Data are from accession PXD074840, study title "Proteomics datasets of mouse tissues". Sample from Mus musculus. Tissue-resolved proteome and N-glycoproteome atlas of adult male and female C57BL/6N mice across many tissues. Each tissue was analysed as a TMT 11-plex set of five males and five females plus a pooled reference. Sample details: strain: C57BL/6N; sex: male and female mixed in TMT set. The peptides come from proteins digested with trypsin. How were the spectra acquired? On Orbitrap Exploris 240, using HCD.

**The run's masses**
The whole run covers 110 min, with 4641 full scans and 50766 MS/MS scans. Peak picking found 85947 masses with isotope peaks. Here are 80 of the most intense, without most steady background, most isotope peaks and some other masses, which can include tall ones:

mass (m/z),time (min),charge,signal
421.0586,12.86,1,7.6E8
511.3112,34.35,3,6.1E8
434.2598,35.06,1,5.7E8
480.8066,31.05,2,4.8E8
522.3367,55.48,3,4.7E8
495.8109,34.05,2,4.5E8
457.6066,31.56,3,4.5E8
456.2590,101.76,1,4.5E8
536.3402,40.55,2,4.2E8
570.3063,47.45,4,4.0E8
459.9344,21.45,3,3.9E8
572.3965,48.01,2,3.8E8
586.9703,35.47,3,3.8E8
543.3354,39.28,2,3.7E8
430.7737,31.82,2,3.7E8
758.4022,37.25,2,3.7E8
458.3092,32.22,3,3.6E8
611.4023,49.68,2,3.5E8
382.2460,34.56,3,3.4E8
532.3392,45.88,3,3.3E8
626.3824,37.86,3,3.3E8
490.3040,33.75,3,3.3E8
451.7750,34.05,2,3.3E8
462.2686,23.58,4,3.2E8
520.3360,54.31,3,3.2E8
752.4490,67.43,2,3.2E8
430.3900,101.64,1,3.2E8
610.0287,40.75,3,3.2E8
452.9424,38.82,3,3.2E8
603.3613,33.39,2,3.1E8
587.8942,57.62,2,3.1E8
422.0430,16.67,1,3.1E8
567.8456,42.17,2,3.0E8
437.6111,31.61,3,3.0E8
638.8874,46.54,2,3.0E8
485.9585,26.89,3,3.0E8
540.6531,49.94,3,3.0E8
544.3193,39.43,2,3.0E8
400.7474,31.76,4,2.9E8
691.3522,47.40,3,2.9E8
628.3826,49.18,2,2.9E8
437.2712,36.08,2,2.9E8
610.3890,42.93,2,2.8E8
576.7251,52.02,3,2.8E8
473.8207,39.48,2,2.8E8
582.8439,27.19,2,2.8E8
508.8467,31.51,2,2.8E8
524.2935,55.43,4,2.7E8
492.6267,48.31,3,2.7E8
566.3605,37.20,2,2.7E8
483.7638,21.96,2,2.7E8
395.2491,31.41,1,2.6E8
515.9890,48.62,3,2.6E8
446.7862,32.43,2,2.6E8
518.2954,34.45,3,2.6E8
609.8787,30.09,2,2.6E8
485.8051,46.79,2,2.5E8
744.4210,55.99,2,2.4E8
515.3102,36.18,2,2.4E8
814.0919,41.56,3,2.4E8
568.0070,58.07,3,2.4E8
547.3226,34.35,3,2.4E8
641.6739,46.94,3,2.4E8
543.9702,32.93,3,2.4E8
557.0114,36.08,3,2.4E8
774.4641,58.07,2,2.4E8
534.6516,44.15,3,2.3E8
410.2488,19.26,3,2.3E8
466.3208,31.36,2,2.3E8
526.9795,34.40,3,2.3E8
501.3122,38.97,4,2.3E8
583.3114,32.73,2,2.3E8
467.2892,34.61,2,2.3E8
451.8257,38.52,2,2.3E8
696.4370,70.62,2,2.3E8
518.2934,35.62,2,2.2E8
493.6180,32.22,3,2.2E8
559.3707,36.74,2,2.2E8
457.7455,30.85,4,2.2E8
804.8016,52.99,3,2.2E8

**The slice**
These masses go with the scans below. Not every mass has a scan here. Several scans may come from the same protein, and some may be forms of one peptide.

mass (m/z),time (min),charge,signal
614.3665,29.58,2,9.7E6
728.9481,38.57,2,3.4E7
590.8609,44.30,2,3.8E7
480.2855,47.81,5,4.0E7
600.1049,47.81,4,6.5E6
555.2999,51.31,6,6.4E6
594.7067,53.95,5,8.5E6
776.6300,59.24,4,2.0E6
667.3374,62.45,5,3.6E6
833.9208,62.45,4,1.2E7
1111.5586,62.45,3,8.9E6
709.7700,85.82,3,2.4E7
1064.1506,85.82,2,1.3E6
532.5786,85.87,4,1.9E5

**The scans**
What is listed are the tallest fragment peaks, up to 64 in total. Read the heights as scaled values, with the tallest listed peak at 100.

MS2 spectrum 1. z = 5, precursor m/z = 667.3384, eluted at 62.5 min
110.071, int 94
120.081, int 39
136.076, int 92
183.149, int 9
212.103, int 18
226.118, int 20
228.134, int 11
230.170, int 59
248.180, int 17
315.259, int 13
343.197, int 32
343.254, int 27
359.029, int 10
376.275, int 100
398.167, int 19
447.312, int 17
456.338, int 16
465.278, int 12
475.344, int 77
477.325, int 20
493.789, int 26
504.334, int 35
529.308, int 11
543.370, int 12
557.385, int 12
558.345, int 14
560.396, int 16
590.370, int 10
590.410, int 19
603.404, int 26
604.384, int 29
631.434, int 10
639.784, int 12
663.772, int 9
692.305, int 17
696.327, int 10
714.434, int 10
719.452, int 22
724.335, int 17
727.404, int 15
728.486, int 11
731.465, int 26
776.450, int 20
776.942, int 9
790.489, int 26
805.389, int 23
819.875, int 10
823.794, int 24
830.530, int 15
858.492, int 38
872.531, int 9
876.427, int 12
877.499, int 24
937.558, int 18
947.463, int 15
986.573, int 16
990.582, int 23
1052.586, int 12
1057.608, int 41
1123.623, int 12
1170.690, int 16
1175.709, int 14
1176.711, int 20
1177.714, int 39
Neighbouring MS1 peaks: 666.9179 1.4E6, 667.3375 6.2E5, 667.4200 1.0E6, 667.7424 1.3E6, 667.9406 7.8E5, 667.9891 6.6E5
Best hit: (+229.16)-TLNFNEEGDAEEAMVDNWRPAQPLK(+229.16) - 0.60; else none of these - 0.40
Assignments: [(376.28, "y(1)"), (727.40, "y(10)(2+)"), (776.94, "y(11)(2+)"), (558.35, "b(3)"), (120.08, "immonium F"), (230.17, "whole tag")]
Likely co-fragmented peptide: (+229.16)-SIITLDGGALVQVQK(+229.16)/3 at m/z 667.41, with y(2) 504.33, b(3) 543.37, y(3) 603.40, y(4) 731.47, y(5) 830.53, b(6) 872.53, b(8) 986.57, b(9) 1057.61, b(10) 1170.69

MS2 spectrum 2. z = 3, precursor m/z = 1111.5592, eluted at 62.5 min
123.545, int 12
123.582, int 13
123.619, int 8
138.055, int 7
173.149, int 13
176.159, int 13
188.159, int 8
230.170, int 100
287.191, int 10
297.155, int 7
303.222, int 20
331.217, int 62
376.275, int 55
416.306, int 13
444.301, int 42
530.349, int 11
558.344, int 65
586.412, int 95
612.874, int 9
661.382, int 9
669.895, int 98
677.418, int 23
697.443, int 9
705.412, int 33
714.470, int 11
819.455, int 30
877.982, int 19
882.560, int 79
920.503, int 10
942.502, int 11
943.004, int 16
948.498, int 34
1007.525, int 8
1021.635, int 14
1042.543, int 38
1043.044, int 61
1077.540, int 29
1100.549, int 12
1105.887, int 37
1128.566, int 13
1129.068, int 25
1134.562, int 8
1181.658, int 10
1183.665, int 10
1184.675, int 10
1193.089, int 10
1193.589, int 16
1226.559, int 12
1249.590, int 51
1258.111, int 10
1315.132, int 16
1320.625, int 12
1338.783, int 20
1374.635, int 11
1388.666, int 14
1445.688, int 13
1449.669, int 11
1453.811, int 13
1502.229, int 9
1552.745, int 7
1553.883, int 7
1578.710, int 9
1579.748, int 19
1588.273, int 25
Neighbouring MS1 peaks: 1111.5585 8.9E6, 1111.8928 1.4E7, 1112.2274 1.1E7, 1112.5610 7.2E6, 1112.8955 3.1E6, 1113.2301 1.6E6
Best hit: (+229.16)-TLNFNEEGDAEEAMVDNWRPAQPLK(+229.16) - 0.99
Assignments: [(376.28, "y(1)"), (586.41, "y(3)"), (714.47, "y(4)"), (882.56, "y(6)"), (612.87, "y(8)(2+)"), (1338.78, "y(9)"), (669.90, "y(9)(2+)"), (1453.81, "y(10)"), (877.98, "y(13)(2+)"), (942.50, "y(14)(2+)"), (1042.54, "y(16)(2+)"), (1128.57, "y(18)(2+)"), (1193.09, "y(19)(2+)"), (331.22, "b(1)"), (444.30, "b(2)"), (558.34, "b(3)"), (705.41, "b(4)"), (819.46, "b(5)"), (948.50, "b(6)"), (1077.54, "b(7)"), (1134.56, "b(8)"), (1249.59, "b(9)"), (1320.63, "b(10)"), (1449.67, "b(11)"), (1578.71, "b(12)"), (697.44, "y(4)-NH3"), (1021.64, "y(7)-NH3"), (661.38, "y(9)-NH3(2+)"), (303.22, "a(1)"), (416.31, "a(2)"), (530.35, "a(3)"), (677.42, "a(4)"), (920.50, "a(6)"), (1105.89, "p-NH3(3+)"), (297.16, "internal-PAQ"), (230.17, "whole tag"), (943.00, "y(14)(2+)+i"), (1043.04, "y(16)(2+)+i"), (1129.07, "y(18)(2+)+i"), (1193.59, "y(19)(2+)+i")]

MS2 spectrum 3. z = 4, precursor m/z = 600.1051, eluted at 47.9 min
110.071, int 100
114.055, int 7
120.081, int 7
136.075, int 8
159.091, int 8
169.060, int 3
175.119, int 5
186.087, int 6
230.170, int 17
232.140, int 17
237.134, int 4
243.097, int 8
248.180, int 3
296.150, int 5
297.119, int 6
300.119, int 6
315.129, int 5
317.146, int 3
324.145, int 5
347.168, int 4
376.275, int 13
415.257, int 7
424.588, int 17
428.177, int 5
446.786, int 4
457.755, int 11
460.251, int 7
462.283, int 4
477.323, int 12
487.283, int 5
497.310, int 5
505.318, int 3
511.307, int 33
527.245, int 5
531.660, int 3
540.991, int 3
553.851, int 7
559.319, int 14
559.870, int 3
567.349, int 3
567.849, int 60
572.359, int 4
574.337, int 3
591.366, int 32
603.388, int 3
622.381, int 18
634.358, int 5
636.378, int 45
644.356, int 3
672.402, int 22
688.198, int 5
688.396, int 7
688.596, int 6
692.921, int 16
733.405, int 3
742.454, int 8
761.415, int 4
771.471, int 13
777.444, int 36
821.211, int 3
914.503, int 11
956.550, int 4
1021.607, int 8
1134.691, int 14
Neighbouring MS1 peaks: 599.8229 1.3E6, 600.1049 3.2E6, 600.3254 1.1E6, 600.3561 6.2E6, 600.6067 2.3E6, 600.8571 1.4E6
Best hit: (+229.16)-K(+229.16)YAAELHLVHWNTK(+229.16) - 0.99
Assignments: [(376.28, "y(1)"), (477.32, "y(2)"), (591.37, "y(3)"), (777.44, "y(4)"), (914.50, "y(5)"), (457.76, "y(5)(2+)"), (446.79, "b(4)(2+)"), (1021.61, "b(5)"), (511.31, "b(5)(2+)"), (1134.69, "b(6)"), (567.85, "b(6)(2+)"), (636.38, "b(7)(2+)"), (424.59, "b(7)(3+)"), (692.92, "b(8)(2+)"), (462.28, "b(8)(3+)"), (742.45, "b(9)(2+)"), (540.99, "b(10)(3+)"), (574.34, "y(3)-NH3"), (237.13, "internal-VH"), (296.15, "internal-HW-CO"), (324.15, "internal-HW"), (110.07, "immonium H"), (136.08, "immonium Y"), (159.09, "immonium W"), (230.17, "whole tag")]

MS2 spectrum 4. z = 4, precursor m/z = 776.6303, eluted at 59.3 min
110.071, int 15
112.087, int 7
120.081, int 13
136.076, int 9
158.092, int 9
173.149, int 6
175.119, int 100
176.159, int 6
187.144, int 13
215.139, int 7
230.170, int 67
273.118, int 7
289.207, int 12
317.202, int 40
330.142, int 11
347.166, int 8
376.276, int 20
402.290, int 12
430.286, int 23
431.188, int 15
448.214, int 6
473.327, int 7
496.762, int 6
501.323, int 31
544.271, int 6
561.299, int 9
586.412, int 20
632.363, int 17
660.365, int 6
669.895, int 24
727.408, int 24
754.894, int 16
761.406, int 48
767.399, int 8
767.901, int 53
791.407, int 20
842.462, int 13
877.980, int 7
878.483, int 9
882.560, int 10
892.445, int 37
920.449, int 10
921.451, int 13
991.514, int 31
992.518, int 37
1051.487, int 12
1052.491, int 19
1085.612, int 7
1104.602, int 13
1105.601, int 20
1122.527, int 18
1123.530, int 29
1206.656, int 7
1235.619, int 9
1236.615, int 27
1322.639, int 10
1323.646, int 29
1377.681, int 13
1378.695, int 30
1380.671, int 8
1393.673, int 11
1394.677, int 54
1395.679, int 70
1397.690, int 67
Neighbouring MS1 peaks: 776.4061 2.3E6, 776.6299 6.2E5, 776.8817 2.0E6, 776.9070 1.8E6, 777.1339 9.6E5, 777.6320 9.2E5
Relative to scan 2, the neutral mass is about 229.16 Da lighter. The peaks in common include scan 2's y(1), y(3), y(6), y(9)(2+) and y(13)(2+). Moved by the same mass: scan 2's b(2) to 215.14.
Best hit: TLNFNEEGDAEEAMVDNWRPAQPLK(+229.16) - 0.90
Assignments: [(376.28, "y(1)"), (586.41, "y(3)"), (882.56, "y(6)"), (669.90, "y(9)(2+)"), (727.41, "y(10)(2+)"), (842.46, "y(12)(2+)"), (877.98, "y(13)(2+)"), (215.14, "b(2)"), (187.14, "a(2)"), (112.09, "immonium R-NH3"), (120.08, "immonium F"), (230.17, "whole tag"), (878.48, "y(13)(2+)+i")]

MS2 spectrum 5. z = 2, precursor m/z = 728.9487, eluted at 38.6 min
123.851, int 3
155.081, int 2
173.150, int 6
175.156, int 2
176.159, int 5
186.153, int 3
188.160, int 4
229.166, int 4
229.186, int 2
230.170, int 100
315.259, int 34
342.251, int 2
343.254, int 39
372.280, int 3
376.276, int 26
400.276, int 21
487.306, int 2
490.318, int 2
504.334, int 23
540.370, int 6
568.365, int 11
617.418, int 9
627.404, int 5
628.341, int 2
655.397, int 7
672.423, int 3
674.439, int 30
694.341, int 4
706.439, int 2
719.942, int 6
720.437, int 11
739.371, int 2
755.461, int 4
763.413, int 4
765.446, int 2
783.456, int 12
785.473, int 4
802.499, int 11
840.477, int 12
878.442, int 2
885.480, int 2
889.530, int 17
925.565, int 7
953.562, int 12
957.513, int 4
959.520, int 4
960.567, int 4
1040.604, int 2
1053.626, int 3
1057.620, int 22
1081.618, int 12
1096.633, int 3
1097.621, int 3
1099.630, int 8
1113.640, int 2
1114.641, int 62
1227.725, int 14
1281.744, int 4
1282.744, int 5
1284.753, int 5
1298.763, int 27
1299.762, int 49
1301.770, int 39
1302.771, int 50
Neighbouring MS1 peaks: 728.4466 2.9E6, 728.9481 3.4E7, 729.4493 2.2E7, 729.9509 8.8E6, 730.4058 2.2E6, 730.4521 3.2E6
Best hit: (+229.16)-IGPASQGLQK(+229.16) - 0.99
Assignments: [(376.28, "y(1)"), (504.33, "y(2)"), (617.42, "y(3)"), (674.44, "y(4)"), (802.50, "y(5)"), (889.53, "y(6)"), (960.57, "y(7)"), (1057.62, "y(8)"), (1114.64, "y(9)"), (343.25, "b(1)"), (400.28, "b(2)"), (568.37, "b(4)"), (655.40, "b(5)"), (783.46, "b(6)"), (840.48, "b(7)"), (953.56, "b(8)"), (1081.62, "b(9)"), (487.31, "y(2)-NH3"), (785.47, "y(5)-NH3"), (1096.63, "y(9)-H2O"), (1097.62, "y(9)-NH3"), (765.45, "b(6)-H2O"), (315.26, "a(1)"), (372.28, "a(2)"), (540.37, "a(4)"), (627.40, "a(5)"), (755.46, "a(6)"), (925.57, "a(8)"), (1053.63, "a(9)"), (719.94, "p-H2O(2+)"), (720.44, "p-NH3(2+)"), (155.08, "internal-GP"), (230.17, "whole tag")]

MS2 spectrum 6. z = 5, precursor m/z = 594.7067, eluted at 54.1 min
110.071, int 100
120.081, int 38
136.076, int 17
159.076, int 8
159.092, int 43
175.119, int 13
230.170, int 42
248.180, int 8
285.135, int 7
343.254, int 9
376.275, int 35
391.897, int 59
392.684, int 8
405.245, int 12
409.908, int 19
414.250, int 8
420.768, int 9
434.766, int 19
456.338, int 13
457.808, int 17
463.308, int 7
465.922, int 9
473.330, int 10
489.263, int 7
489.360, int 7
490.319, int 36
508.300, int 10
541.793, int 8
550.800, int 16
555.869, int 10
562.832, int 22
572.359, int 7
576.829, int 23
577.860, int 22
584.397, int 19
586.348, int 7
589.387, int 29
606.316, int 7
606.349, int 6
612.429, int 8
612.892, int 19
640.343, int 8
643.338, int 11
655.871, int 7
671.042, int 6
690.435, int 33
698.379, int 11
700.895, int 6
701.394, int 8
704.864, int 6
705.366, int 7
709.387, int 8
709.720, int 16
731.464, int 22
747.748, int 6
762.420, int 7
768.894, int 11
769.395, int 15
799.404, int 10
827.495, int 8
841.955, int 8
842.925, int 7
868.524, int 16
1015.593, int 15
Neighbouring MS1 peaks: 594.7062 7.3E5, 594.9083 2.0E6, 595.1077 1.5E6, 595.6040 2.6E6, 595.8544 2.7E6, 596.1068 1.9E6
Best hit: (+229.16)-LIQFHFHWGSSDGQGSEHTVNK(+229.16) - 0.99
Assignments: [(376.28, "y(1)"), (490.32, "y(2)"), (589.39, "y(3)"), (690.44, "y(4)"), (827.50, "y(5)"), (414.25, "y(5)(2+)"), (550.80, "y(8)(2+)"), (643.34, "y(10)(2+)"), (343.25, "b(1)"), (456.34, "b(2)"), (584.40, "b(3)"), (731.46, "b(4)"), (868.52, "b(5)"), (434.77, "b(5)(2+)"), (1015.59, "b(6)"), (508.30, "b(6)(2+)"), (576.83, "b(7)(2+)"), (698.38, "b(9)(2+)"), (465.92, "b(9)(3+)"), (842.93, "b(12)(2+)"), (572.36, "y(3)-NH3"), (405.25, "y(5)-H2O(2+)"), (541.79, "y(8)-H2O(2+)"), (606.32, "y(9)-NH3(2+)"), (285.14, "internal-FH"), (110.07, "immonium H"), (120.08, "immonium F"), (159.09, "immonium W"), (230.17, "whole tag")]

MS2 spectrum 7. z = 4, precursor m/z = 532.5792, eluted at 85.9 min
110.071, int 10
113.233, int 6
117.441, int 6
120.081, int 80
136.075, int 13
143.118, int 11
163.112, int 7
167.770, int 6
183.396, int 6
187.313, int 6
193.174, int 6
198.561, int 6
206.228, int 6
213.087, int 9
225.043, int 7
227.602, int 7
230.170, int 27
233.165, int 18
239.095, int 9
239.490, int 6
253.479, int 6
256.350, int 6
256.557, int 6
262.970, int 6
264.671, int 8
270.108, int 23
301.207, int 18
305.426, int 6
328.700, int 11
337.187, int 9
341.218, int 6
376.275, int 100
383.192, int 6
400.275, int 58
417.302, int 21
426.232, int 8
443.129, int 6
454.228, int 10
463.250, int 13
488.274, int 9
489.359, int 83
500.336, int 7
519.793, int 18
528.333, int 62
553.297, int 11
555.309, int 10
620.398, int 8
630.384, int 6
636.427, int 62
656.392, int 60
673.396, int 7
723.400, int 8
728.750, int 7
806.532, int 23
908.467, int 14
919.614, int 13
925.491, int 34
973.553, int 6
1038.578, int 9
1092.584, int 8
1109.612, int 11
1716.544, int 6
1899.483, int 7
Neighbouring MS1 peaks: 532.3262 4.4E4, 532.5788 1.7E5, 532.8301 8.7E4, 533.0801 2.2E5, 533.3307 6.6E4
Best hit: (+229.16)-AVQQPDGLAVLGIFLK(+229.16) - 0.99
Assignments: [(376.28, "y(1)"), (489.36, "y(2)"), (636.43, "y(3)"), (806.53, "y(5)"), (919.61, "y(6)"), (301.21, "b(1)"), (400.28, "b(2)"), (528.33, "b(3)"), (656.39, "b(4)"), (925.49, "b(7)"), (1038.58, "b(8)"), (1109.61, "b(9)"), (908.47, "b(7)-NH3"), (1092.58, "b(9)-NH3"), (500.34, "a(3)"), (213.09, "internal-PD"), (270.11, "internal-PDG"), (341.22, "internal-GLAV"), (383.19, "internal-PDGL"), (454.23, "internal-PDGLA"), (553.30, "internal-PDGLAV"), (120.08, "immonium F"), (230.17, "whole tag")]

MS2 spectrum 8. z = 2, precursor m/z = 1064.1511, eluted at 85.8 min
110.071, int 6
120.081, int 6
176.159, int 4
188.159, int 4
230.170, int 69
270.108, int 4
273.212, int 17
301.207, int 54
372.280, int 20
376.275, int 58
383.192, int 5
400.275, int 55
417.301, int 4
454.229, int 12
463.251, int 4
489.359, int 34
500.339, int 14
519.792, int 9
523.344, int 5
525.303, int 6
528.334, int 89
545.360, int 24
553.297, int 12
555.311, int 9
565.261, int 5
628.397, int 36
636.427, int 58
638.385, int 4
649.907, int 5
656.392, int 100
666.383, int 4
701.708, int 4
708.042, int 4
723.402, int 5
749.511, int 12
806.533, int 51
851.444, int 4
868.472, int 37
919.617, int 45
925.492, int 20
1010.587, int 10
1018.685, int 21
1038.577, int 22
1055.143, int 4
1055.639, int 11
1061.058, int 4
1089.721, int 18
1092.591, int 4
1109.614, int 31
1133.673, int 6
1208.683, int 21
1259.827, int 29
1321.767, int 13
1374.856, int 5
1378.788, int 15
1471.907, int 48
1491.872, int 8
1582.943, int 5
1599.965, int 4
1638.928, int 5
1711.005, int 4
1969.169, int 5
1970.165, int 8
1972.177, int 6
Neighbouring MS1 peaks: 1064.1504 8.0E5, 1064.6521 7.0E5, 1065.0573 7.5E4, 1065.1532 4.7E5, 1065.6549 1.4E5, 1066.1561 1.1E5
The same neutral mass as scan 7, in a different charge state and at about the same time. The peaks in common include scan 7's b(7), b(8), b(9), y(1), y(2), y(3), y(5) and y(6).
Best hit: (+229.16)-AVQQPDGLAVLGIFLK(+229.16) - 0.99
Assignments: [(376.28, "y(1)"), (489.36, "y(2)"), (636.43, "y(3)"), (749.51, "y(4)"), (806.53, "y(5)"), (919.62, "y(6)"), (1018.69, "y(7)"), (1089.72, "y(8)"), (545.36, "y(8)(2+)"), (1259.83, "y(10)"), (1374.86, "y(11)"), (1471.91, "y(12)"), (1599.97, "y(13)"), (301.21, "b(1)"), (400.28, "b(2)"), (528.33, "b(3)"), (656.39, "b(4)"), (868.47, "b(6)"), (925.49, "b(7)"), (1038.58, "b(8)"), (1109.61, "b(9)"), (1208.68, "b(10)"), (1321.77, "b(11)"), (1378.79, "b(12)"), (1491.87, "b(13)"), (1638.93, "b(14)"), (1582.94, "y(13)-NH3"), (1711.01, "y(14)-NH3"), (638.39, "b(4)-H2O"), (851.44, "b(6)-NH3"), (1092.59, "b(9)-NH3"), (273.21, "a(1)"), (372.28, "a(2)"), (500.34, "a(3)"), (628.40, "a(4)"), (1010.59, "a(8)"), (1055.14, "p-H2O(2+)"), (1055.64, "p-NH3(2+)"), (270.11, "internal-PDG"), (383.19, "internal-PDGL"), (454.23, "internal-PDGLA"), (553.30, "internal-PDGLAV"), (120.08, "immonium F"), (230.17, "whole tag")]

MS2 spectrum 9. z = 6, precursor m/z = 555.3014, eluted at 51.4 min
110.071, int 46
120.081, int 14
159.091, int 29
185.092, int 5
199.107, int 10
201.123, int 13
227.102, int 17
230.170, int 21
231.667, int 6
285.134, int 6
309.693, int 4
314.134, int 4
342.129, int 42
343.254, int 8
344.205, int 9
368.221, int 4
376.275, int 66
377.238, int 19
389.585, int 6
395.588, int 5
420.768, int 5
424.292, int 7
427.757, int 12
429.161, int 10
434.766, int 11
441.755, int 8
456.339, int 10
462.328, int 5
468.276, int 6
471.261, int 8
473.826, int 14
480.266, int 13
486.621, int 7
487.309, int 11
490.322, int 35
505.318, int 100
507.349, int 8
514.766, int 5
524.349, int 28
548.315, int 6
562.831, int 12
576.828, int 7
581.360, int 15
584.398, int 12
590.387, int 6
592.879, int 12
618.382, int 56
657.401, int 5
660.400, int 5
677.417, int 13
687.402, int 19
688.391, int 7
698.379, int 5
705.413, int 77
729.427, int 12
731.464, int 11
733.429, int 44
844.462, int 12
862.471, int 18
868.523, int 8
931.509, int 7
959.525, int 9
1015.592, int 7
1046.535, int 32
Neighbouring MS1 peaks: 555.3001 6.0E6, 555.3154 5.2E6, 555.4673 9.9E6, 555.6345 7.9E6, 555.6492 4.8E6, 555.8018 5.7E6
Compared with scan 6, this peptide measures about 357.27 Da heavier. Recurring here: scan 6's b(3), b(4), b(5), b(5)(2+), b(6), b(7)(2+), b(9)(2+) and y(1). Moved by the same mass, divided by the ion's charge: scan 6's y(5)(2+) to 592.88 (y(6)(2+) here), y(8)(2+) to 729.43 (y(9)(2+) here).
Best hit: (+229.16)-LIQFHFHWGSSDGQGSEHTVNK(+229.16)K(+229.16) - 0.99
Assignments: [(376.28, "y(1)"), (424.29, "y(3)(2+)"), (473.83, "y(4)(2+)"), (524.35, "y(5)(2+)"), (592.88, "y(6)(2+)"), (395.59, "y(6)(3+)"), (657.40, "y(7)(2+)"), (729.43, "y(9)(2+)"), (486.62, "y(9)(3+)"), (548.32, "y(11)(3+)"), (343.25, "b(1)"), (456.34, "b(2)"), (584.40, "b(3)"), (731.46, "b(4)"), (868.52, "b(5)"), (434.77, "b(5)(2+)"), (1015.59, "b(6)"), (576.83, "b(7)(2+)"), (698.38, "b(9)(2+)"), (110.07, "immonium H"), (120.08, "immonium F"), (159.09, "immonium W"), (230.17, "whole tag")]
Likely co-fragmented peptide: (+229.16)-FIQSPEDLEK(+229.16)/3 at m/z 555.31, with b(2) 490.32, y(2) 505.32, b(3) 618.38, b(4) 705.41, y(4) 733.43, y(5) 862.47, b(6) 931.51, y(6) 959.53, b(7) 1046.54

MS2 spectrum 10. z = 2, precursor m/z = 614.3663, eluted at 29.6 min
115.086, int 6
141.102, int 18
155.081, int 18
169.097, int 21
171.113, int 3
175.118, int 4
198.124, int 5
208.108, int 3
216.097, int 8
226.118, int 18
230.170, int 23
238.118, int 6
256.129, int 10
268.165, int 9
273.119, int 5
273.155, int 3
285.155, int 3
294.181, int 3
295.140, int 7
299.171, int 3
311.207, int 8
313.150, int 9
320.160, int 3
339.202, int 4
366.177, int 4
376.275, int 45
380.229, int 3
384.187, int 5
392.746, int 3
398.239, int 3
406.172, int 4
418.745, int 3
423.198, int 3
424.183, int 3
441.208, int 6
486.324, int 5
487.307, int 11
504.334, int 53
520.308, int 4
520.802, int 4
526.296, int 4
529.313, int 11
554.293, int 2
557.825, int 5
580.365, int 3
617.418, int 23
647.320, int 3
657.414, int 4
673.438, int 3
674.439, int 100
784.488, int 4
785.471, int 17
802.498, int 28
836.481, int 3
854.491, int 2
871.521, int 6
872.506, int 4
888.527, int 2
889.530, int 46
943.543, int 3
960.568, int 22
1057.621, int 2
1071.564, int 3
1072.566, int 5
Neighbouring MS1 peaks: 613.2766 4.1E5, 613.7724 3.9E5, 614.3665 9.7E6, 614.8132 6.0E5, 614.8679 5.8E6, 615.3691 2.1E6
Against scan 5, this peptide measures about 229.16 Da lighter. The peaks in common include scan 5's y(1), y(2), y(3), y(4), y(5), y(6), y(7) and y(8). Shifted by that mass: that scan's b(2) to 171.11, b(4) to 339.20, b(6) to 554.29.
Best hit: IGPASQGLQK(+229.16) - 0.99
Assignments: [(376.28, "y(1)"), (504.33, "y(2)"), (617.42, "y(3)"), (674.44, "y(4)"), (802.50, "y(5)"), (889.53, "y(6)"), (960.57, "y(7)"), (1057.62, "y(8)"), (529.31, "y(8)(2+)"), (557.83, "y(9)(2+)"), (171.11, "b(2)"), (268.17, "b(3)"), (339.20, "b(4)"), (554.29, "b(6)"), (486.32, "y(2)-H2O"), (487.31, "y(2)-NH3"), (657.41, "y(4)-NH3"), (785.47, "y(5)-NH3"), (871.52, "y(6)-H2O"), (872.51, "y(6)-NH3"), (943.54, "y(7)-NH3"), (520.31, "y(8)-H2O(2+)"), (520.80, "y(8)-NH3(2+)"), (311.21, "a(4)"), (526.30, "a(6)"), (141.10, "internal-PA-CO"), (155.08, "internal-GP"), (169.10, "internal-PA"), (216.10, "internal-SQ"), (226.12, "internal-GPA"), (238.12, "internal-PAS-H2O"), (256.13, "internal-PAS"), (273.12, "internal-SQG"), (299.17, "internal-QGL"), (313.15, "internal-GPAS"), (384.19, "internal-PASQ"), (441.21, "internal-PASQG"), (230.17, "whole tag")]

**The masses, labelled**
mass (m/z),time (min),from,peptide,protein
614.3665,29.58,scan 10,IGPASQGLQK(+229.16),Ca2
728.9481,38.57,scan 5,(+229.16)-IGPASQGLQK(+229.16),Ca2
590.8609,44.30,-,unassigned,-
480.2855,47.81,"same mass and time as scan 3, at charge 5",(+229.16)-K(+229.16)YAAELHLVHWNTK(+229.16),Ca2
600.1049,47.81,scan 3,(+229.16)-K(+229.16)YAAELHLVHWNTK(+229.16),Ca2
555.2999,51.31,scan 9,(+229.16)-LIQFHFHWGSSDGQGSEHTVNK(+229.16)K(+229.16),Ca2
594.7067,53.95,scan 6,(+229.16)-LIQFHFHWGSSDGQGSEHTVNK(+229.16),Ca2
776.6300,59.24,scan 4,TLNFNEEGDAEEAMVDNWRPAQPLK(+229.16),Ca2
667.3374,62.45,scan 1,(+229.16)-TLNFNEEGDAEEAMVDNWRPAQPLK(+229.16) (uncertain),"Ca2, if the peptide is right"
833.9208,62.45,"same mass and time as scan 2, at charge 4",(+229.16)-TLNFNEEGDAEEAMVDNWRPAQPLK(+229.16),Ca2
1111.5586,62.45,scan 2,(+229.16)-TLNFNEEGDAEEAMVDNWRPAQPLK(+229.16),Ca2
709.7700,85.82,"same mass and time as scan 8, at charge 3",(+229.16)-AVQQPDGLAVLGIFLK(+229.16),Ca2
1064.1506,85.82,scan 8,(+229.16)-AVQQPDGLAVLGIFLK(+229.16),Ca2
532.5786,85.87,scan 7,(+229.16)-AVQQPDGLAVLGIFLK(+229.16),Ca2

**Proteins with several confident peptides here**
- Scans 2, 3, 4, 5, 6, 7, 8, 9 and 10: 6 peptides of Carbonic anhydrase 2 (Ca2, P00920). These scans cover residues 90-126, 133-158 and 227-251 of its 260 residues. Scan 1 may belong here too.